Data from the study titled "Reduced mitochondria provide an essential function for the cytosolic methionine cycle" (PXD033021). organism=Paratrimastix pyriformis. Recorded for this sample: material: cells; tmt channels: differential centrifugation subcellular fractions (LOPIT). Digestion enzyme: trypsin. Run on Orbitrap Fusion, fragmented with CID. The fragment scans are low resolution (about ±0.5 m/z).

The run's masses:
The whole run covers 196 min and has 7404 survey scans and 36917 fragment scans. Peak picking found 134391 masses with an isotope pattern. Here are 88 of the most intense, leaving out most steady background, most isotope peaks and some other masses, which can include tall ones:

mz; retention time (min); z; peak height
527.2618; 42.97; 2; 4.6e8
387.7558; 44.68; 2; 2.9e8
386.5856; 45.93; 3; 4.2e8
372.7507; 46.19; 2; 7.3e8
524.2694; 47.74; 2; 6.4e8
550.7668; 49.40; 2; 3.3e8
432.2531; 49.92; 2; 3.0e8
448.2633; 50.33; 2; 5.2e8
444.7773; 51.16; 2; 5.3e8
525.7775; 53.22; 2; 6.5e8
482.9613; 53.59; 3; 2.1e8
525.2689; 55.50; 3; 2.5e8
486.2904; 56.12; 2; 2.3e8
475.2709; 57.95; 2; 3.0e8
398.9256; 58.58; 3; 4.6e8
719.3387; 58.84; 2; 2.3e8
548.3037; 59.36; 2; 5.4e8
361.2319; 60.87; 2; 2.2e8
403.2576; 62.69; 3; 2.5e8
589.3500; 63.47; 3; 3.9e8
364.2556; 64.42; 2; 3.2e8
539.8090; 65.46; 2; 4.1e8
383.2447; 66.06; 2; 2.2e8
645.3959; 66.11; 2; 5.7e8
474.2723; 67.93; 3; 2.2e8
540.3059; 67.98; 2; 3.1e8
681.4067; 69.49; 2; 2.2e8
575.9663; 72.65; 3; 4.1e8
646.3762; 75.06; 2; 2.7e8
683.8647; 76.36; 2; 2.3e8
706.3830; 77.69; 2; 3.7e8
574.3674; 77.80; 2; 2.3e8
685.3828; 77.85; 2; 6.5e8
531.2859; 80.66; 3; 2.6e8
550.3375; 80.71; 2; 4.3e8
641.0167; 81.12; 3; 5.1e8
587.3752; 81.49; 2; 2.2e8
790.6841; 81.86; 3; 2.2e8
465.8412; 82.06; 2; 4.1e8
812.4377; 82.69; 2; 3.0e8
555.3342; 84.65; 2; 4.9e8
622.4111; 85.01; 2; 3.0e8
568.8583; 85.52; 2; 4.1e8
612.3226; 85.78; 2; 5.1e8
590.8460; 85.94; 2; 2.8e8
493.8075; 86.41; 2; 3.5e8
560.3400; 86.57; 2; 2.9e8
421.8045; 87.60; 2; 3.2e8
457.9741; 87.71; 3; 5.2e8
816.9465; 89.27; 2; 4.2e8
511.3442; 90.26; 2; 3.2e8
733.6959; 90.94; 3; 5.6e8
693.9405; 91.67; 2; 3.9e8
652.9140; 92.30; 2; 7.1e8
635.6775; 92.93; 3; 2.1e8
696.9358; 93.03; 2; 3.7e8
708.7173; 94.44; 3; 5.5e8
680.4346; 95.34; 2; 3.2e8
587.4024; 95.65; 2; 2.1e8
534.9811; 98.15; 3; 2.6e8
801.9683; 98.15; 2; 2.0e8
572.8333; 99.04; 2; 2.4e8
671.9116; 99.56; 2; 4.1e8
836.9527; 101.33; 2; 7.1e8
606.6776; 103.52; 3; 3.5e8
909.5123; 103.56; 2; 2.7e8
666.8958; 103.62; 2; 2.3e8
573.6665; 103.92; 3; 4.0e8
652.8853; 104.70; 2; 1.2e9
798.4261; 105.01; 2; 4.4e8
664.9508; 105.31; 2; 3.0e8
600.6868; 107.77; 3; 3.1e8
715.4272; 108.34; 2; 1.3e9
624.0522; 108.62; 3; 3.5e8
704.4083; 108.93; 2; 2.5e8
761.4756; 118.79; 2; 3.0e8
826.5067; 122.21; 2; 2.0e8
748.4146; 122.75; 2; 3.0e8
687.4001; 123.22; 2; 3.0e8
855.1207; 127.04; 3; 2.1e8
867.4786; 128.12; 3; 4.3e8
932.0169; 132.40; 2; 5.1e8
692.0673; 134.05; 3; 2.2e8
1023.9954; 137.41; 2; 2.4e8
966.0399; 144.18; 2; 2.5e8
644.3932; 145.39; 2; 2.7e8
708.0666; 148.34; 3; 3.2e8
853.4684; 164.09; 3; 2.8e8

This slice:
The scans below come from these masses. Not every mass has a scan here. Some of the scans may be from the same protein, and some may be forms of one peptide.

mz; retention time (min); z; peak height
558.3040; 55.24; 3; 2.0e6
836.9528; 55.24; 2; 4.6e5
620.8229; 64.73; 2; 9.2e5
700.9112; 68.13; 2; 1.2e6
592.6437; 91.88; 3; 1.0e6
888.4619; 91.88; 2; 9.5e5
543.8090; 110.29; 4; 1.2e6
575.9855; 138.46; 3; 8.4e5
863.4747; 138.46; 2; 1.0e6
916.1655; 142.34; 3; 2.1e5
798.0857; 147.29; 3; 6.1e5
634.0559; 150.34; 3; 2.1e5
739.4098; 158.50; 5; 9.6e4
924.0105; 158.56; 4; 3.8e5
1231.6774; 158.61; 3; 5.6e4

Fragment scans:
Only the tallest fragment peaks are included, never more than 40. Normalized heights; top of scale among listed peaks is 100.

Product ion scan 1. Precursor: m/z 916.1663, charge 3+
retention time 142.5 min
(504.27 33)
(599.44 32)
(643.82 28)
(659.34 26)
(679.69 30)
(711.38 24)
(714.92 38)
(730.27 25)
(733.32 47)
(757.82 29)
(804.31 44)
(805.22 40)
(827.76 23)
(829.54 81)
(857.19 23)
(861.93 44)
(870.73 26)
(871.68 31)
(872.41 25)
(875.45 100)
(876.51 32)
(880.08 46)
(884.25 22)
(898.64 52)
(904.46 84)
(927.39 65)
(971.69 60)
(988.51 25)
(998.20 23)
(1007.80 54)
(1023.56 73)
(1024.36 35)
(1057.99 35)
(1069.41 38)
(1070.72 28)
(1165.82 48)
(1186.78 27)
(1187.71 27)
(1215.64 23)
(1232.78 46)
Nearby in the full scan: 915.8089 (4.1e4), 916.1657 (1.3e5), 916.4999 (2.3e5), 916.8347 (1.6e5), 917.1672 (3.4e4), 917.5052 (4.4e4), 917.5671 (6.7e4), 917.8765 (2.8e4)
Likeliest peptide: [TMT6plex]-ATLADTQATLAATQATLAATQSELR
Reliability: 90%
Source protein: TNF receptor-associated factor 3 (PAPYR_10488, A0ABQ8U9M6)
Labelled peaks: 504.27 y4; 733.32 y6 +TQ; 804.31 y7 +A; 875.45 y8 +A; 988.51 y9 +L; 1023.56 y20 2+; 1215.64 b10; 643.82 b11 2+ +A; 679.69 b12 2+ +A; 730.27 b13 2+ +T; 829.54 b15 2+ +QA; 880.08 b16 2+ +T; 1007.80 b19 2+ +LAA; 1057.99 b20 2+ +T; 1165.82 b22 2+ +QS; 1187.71 a10; 757.82 y15-NH3 2+ or y15-H2O 2+; 876.51 y8 M+1

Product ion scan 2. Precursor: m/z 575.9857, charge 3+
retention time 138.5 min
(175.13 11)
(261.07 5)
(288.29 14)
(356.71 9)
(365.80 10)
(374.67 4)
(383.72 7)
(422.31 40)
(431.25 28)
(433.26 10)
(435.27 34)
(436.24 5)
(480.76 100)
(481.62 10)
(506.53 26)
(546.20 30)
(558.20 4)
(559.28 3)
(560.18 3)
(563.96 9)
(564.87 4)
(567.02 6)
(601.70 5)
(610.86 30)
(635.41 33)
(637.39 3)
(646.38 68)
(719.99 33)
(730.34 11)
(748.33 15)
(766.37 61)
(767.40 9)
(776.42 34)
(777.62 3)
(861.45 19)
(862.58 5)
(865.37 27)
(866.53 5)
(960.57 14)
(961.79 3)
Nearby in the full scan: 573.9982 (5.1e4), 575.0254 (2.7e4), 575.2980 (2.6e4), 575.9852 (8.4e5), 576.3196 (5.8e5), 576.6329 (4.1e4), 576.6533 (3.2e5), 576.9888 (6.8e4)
Likeliest peptide: [TMT6plex]-AASTTSLVMEAFLR
Reliability: 99%
Source protein: Delta-1-pyrroline-5-carboxylate dehydrogenase 12A1 (PAPYR_7217, A0ABQ8UDH5)
Labelled peaks: 175.13 y1 +R; 288.29 y2 +L; 435.27 y3 +F; 635.41 y5 +EA; 766.37 y6 +M; 383.72 y6 2+; 865.37 y7 +V; 433.26 y7 2+; 748.33 b6; 861.45 b7 +L; 960.57 b8 +V; 480.76 b8 2+; 546.20 b9 2+ +M; 610.86 b10 2+ +E; 646.38 b11 2+ +A; 719.99 b12 2+ +F; 776.42 b13 2+ +L; 730.34 b6-H2O; 422.31 b7-H2O 2+; 637.39 b11-H2O 2+; 431.25 a3 or b7 2+; 436.24 y3 M+1; 767.40 y6 M+1; 862.58 b7 M+1; 866.53 y7 M+1

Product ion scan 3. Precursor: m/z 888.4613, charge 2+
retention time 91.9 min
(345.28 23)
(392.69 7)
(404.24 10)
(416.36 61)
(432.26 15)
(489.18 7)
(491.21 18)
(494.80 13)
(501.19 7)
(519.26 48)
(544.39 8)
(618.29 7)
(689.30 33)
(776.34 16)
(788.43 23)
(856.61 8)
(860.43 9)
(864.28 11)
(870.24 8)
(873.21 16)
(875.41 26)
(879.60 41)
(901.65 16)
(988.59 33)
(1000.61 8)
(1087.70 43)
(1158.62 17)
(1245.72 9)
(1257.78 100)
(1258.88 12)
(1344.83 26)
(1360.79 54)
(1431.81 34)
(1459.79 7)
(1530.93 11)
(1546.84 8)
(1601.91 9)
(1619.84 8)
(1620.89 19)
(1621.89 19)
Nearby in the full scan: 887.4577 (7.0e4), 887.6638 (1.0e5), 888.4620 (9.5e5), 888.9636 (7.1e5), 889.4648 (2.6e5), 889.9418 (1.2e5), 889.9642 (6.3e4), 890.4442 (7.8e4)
Likeliest peptide: [TMT6plex]-DSSPC[Carbamidomethyl]VLVASDVAAR
Reliability: 99%
Source protein: ATP-dependent RNA helicase (PAPYR_8558, A0ABQ8UAC5)
Labelled peaks: 416.36 y4; 618.29 y6 +SD; 689.30 y7 +A; 788.43 y8 +V; 901.65 y9 +L; 1000.61 y10 +V; 1257.78 y12 +PC[Carbamidomethyl]; 1344.83 y13 +S; 1431.81 y14 +S; 345.28 b1 +[TMT6plex]-D; 432.26 b2 +S; 519.26 b3 +S; 776.34 b5 +PC[Carbamidomethyl]; 875.41 b6 +V; 988.59 b7 +L; 1087.70 b8 +V; 1158.62 b9 +A; 1245.72 b10 +S; 1360.79 b11 +D; 1459.79 b12 +V; 1530.93 b13 +A; 1601.91 b14 +A; 404.24 a2; 491.21 a3; 879.60 parent-H2O 2+; 1258.88 y12 M+1

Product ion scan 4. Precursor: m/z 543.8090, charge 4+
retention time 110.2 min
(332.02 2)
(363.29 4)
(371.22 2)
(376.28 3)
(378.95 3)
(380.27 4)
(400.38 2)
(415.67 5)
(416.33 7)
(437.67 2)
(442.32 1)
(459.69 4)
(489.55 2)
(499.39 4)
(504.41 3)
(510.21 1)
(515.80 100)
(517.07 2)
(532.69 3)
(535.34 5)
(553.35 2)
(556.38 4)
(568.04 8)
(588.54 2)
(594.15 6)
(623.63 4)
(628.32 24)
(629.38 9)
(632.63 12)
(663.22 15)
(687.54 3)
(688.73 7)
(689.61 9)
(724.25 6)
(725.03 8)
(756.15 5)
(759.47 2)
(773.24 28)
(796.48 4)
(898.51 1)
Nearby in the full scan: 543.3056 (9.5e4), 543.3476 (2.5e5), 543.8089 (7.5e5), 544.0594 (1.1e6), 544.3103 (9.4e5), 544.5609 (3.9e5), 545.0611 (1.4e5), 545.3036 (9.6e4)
Likeliest peptide: [TMT6plex]-GLDIPAIEHVVHYQVPR
Reliability: 99%
Source protein: ATP-dependent RNA helicase (PAPYR_8558, A0ABQ8UAC5)
Labelled peaks: 568.04 y9 2+; 632.63 y10 2+ +E; 773.24 y13 2+ +PAI; 515.80 y13 3+; 628.32 b4; 796.48 b6 +PA; 687.54 b11 2+; 756.15 b12 2+ +H; 629.38 b4 M+1

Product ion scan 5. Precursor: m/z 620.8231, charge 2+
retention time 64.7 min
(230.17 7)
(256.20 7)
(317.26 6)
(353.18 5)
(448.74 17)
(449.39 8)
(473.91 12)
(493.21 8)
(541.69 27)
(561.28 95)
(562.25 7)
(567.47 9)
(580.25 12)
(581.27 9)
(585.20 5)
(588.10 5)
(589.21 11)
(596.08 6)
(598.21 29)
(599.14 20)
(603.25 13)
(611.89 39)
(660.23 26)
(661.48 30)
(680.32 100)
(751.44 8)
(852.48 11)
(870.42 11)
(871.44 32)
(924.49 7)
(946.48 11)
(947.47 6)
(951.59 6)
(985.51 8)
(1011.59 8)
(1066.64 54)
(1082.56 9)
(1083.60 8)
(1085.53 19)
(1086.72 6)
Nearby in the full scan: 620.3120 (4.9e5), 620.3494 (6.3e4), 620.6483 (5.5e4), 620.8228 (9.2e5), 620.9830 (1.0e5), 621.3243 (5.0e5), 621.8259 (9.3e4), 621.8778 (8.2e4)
Likeliest peptide: [TMT6plex]-SFTDATVDR
Reliability: 99%
Source protein: Delta-1-pyrroline-5-carboxylate dehydrogenase 12A1 (PAPYR_7217, A0ABQ8UDH5)
Labelled peaks: 561.28 y5; 924.49 y8 +FTD; 317.26 b1 +[TMT6plex]-S; 680.32 b4 +FTD; 751.44 b5 +A; 852.48 b6 +T; 951.59 b7 +V; 1066.64 b8 +D; 611.89 parent-H2O 2+; 562.25 y5 M+1

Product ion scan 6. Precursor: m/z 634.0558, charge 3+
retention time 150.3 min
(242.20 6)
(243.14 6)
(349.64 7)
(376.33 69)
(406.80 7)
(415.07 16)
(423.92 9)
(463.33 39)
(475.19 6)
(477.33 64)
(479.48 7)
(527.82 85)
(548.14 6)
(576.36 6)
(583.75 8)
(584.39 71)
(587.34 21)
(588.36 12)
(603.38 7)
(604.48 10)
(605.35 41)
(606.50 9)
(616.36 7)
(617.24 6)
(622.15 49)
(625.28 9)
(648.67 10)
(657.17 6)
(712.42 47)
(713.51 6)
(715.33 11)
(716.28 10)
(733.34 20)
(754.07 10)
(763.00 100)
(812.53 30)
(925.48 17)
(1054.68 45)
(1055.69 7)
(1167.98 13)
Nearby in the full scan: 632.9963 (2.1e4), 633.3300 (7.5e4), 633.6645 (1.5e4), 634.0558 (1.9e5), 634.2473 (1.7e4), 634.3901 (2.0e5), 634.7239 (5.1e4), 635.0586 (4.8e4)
Likeliest peptide: [TMT6plex]-ALIDGLLELQQTK[TMT6plex]
Reliability: 99%
Source protein: TNF receptor-associated factor 3 (PAPYR_10488, A0ABQ8U9M6)
Labelled peaks: 376.33 y1 +K[TMT6plex]; 477.33 y2 +T; 605.35 y3 +Q; 733.34 y4 +Q; 423.92 y5 2+ +L; 812.53 b6; 406.80 b6 2+; 925.48 b7 +L; 463.33 b7 2+; 1054.68 b8 +E; 527.82 b8 2+; 1167.98 b9 +L; 584.39 b9 2+; 648.67 b10 2+ +Q; 712.42 b11 2+ +Q; 763.00 b12 2+ +T; 587.34 y3-H2O; 715.33 y4-H2O; 479.48 y6-H2O 2+; 754.07 b12-H2O 2+; 606.50 y3 M+1; 1055.69 b8 M+1

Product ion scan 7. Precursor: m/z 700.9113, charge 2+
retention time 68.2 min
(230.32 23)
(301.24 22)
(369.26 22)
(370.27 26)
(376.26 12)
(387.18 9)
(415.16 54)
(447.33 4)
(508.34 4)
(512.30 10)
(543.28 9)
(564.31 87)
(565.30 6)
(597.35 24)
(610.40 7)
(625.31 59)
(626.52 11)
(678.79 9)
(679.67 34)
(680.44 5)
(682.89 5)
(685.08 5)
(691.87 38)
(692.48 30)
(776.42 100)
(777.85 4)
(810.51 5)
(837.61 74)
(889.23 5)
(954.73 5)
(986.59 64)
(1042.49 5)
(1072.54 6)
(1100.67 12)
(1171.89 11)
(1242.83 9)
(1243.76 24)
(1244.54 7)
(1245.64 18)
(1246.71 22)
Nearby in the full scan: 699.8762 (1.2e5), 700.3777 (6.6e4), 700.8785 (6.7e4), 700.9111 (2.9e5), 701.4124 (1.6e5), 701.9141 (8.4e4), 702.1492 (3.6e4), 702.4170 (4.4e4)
Likeliest peptide: [TMT6plex]-APNLEEAAK[TMT6plex]
Reliability: 90%
Source protein: Uncharacterized protein (PAPYR_3996, A0ABQ8UPF9)
Labelled peaks: 376.26 y1 +K[TMT6plex]; 447.33 y2 +A; 776.42 y5 +EEA; 1100.67 y8 +PNL; 301.24 b1 +[TMT6plex]-A; 512.30 b3 +PN; 625.31 b4 +L; 370.27 a2; 597.35 a4; 691.87 parent-H2O 2+

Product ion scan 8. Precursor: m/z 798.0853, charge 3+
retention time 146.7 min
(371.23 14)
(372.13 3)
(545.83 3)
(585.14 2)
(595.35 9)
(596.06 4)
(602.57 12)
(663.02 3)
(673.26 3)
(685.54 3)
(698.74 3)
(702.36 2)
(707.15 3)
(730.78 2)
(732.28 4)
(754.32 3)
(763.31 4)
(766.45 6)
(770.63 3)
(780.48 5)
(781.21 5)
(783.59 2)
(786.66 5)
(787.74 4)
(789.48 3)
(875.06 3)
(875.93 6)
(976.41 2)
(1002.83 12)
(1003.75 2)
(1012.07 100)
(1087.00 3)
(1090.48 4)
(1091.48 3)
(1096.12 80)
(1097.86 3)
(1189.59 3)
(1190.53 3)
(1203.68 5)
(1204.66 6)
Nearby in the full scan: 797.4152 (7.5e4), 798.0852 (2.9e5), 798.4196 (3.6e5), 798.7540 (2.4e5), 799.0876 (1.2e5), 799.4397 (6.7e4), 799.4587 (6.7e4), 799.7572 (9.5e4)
Likeliest peptide: [TMT6plex]-EIIEDFNVPPHTWTLPAPS
Reliability: 85%
Source protein: Delta-1-pyrroline-5-carboxylate dehydrogenase 12A1 (PAPYR_7217, A0ABQ8UDH5)
Labelled peaks: 371.23 y4; 1203.68 y11; 602.57 y11 2+; 976.41 b6; 1090.48 b7 +N; 1189.59 b8 +V; 595.35 b8 2+; 1002.83 b15-H2O 2+; 372.13 y4 M+1; 1091.48 b7 M+1

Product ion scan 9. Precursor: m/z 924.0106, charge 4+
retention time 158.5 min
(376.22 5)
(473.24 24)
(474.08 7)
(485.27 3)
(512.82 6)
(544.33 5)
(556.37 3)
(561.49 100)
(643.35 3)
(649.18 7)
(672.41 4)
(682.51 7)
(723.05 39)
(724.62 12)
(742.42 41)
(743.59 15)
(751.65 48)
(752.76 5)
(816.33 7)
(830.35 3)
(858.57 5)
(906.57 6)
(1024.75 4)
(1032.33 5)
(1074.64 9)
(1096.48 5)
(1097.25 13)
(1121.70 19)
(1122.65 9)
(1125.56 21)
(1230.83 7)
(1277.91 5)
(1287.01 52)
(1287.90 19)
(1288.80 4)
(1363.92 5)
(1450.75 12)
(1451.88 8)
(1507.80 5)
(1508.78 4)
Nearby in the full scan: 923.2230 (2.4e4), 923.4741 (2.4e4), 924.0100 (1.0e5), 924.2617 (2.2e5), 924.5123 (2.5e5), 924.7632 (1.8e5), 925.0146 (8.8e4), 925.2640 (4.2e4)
Likeliest peptide: [TMT6plex]-AALASVPGPAEAVGDGLEDLEGPILPPPSAGAAPK[TMT6plex]
Reliability: 90%
Source protein: Exonuclease 1 (PAPYR_737, A0ABQ8UWA4)
Labelled peaks: 376.22 y1 +K[TMT6plex]; 473.24 y2 +P; 544.33 y3 +A; 672.41 y5 +GA; 830.35 y7 +SA; 1024.75 y9 +PP; 512.82 y9 2+; 1121.70 y10 +P; 561.49 y10 2+; 723.05 y13 2+ +PIL; 751.65 y14 2+ +G; 485.27 b3 +[TMT6plex]-AAL; 556.37 b4 +A; 643.35 b5 +S; 742.42 b6 +V; 1363.92 b13; 1032.33 b20 2+; 1096.48 b21 2+ +E; 1125.56 b22 2+ +G; 1287.01 b25 2+ +PIL; 724.62 b6-H2O; 1277.91 b25-H2O 2+; 1507.80 a15; 474.08 y2 M+1; 1122.65 y10 M+1

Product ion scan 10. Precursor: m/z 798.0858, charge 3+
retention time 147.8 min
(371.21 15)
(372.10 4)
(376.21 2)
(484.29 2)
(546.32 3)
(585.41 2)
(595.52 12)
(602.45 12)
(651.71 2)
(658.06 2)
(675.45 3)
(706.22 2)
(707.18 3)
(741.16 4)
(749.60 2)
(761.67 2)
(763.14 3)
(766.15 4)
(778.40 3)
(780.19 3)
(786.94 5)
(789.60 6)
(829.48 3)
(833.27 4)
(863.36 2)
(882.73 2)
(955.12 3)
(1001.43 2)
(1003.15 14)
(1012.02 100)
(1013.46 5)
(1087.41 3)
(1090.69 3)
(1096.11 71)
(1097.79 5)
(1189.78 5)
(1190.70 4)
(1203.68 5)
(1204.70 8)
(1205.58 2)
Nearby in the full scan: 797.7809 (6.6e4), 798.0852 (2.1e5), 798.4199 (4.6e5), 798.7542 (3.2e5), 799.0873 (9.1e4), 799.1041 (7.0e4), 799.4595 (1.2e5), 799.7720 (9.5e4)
The same precursor as scan 8. Recurring here: that scan's b7, b8, b8 2+, y4, y11 and y11 2+.
Likeliest peptide: [TMT6plex]-EIIEDFNVPPHTWTLPAPS
Reliability: 90%
Source protein: Delta-1-pyrroline-5-carboxylate dehydrogenase 12A1 (PAPYR_7217, A0ABQ8UDH5)
Labelled peaks: 371.21 y4; 484.29 y5 +L; 1203.68 y11; 602.45 y11 2+; 829.48 b5; 1090.69 b7 +FN; 1189.78 b8 +V; 595.52 b8 2+; 955.12 b14 2+; 1012.02 b15 2+ +L; 372.10 y4 M+1; 1190.70 b8 M+1

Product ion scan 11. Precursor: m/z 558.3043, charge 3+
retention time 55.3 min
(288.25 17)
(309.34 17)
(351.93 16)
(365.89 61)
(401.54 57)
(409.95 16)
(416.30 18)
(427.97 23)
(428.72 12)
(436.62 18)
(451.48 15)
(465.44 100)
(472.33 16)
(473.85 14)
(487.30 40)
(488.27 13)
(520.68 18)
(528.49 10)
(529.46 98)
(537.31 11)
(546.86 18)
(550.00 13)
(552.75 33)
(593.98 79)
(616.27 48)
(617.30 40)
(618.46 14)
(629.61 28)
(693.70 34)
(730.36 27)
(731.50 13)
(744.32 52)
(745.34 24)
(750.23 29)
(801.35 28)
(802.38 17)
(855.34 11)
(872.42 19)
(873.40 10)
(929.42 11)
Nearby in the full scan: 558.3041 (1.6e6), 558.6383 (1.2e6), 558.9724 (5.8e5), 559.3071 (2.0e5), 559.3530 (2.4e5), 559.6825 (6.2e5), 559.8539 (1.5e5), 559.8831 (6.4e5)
Likeliest peptide: [TMT6plex]-HSYLAQQEAQLR
Reliability: 99%
Source protein: Exonuclease 1 (PAPYR_737, A0ABQ8UWA4)
Labelled peaks: 288.25 y2 +LR; 416.30 y3 +Q; 487.30 y4 +A; 616.27 y5 +E; 744.32 y6 +Q; 872.42 y7 +Q; 436.62 y7 2+; 472.33 y8 2+ +A; 309.34 b3 2+ +[TMT6plex]-HSY; 730.36 b4 +L; 365.89 b4 2+; 801.35 b5 +A; 401.54 b5 2+; 929.42 b6 +Q; 465.44 b6 2+; 529.46 b7 2+ +Q; 593.98 b8 2+ +E; 629.61 b9 2+ +A; 693.70 b10 2+ +Q; 488.27 y4 M+1; 731.50 b4 M+1; 745.34 y6 M+1; 802.38 b5 M+1; 873.40 y7 M+1

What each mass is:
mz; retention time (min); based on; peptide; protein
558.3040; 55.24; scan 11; [TMT6plex]-HSYLAQQEAQLR; Exonuclease 1 (A0ABQ8UWA4)
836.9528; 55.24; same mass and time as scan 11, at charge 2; [TMT6plex]-HSYLAQQEAQLR; Exonuclease 1 (A0ABQ8UWA4)
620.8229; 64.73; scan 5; [TMT6plex]-SFTDATVDR; Delta-1-pyrroline-5-carboxylate dehydrogenase 12A1 (A0ABQ8UDH5)
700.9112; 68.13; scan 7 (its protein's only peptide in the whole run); [TMT6plex]-APNLEEAAK[TMT6plex]; Uncharacterized protein (A0ABQ8UPF9) (rests on one peptide)
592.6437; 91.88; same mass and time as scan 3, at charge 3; [TMT6plex]-DSSPC[Carbamidomethyl]VLVASDVAAR; ATP-dependent RNA helicase (A0ABQ8UAC5)
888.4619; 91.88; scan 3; [TMT6plex]-DSSPC[Carbamidomethyl]VLVASDVAAR; ATP-dependent RNA helicase (A0ABQ8UAC5)
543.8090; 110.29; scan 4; [TMT6plex]-GLDIPAIEHVVHYQVPR; ATP-dependent RNA helicase (A0ABQ8UAC5)
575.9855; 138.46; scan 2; [TMT6plex]-AASTTSLVMEAFLR; Delta-1-pyrroline-5-carboxylate dehydrogenase 12A1 (A0ABQ8UDH5)
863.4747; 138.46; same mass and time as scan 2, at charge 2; [TMT6plex]-AASTTSLVMEAFLR; Delta-1-pyrroline-5-carboxylate dehydrogenase 12A1 (A0ABQ8UDH5)
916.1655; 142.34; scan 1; [TMT6plex]-ATLADTQATLAATQATLAATQSELR; TNF receptor-associated factor 3 (A0ABQ8U9M6)
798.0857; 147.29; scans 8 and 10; [TMT6plex]-EIIEDFNVPPHTWTLPAPS; Delta-1-pyrroline-5-carboxylate dehydrogenase 12A1 (A0ABQ8UDH5)
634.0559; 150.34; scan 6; [TMT6plex]-ALIDGLLELQQTK[TMT6plex]; TNF receptor-associated factor 3 (A0ABQ8U9M6)
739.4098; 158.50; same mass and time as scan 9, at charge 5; [TMT6plex]-AALASVPGPAEAVGDGLEDLEGPILPPPSAGAAPK[TMT6plex]; Exonuclease 1 (A0ABQ8UWA4)
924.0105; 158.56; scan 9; [TMT6plex]-AALASVPGPAEAVGDGLEDLEGPILPPPSAGAAPK[TMT6plex]; Exonuclease 1 (A0ABQ8UWA4)
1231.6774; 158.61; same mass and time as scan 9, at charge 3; [TMT6plex]-AALASVPGPAEAVGDGLEDLEGPILPPPSAGAAPK[TMT6plex]; Exonuclease 1 (A0ABQ8UWA4)

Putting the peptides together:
- Scans 1 and 6: 2 peptides of TNF receptor-associated factor 3 (PAPYR_10488, A0ABQ8U9M6). These scans cover residues 551-563 and 571-595 of its 811 residues.
- Scans 2, 5, 8 and 10: 3 peptides of Delta-1-pyrroline-5-carboxylate dehydrogenase 12A1 (PAPYR_7217, A0ABQ8UDH5). These scans cover residues 223-236, 442-450 and 529-547 of its 547 residues.
- Scans 3 and 4: 2 peptides of ATP-dependent RNA helicase (PAPYR_8558, A0ABQ8UAC5). These scans cover residues 626-657 of its 697 residues.
- Scans 9 and 11: 2 peptides of Exonuclease 1 (PAPYR_737, A0ABQ8UWA4). These scans cover residues 926-937 and 1920-1954 of its 2106 residues.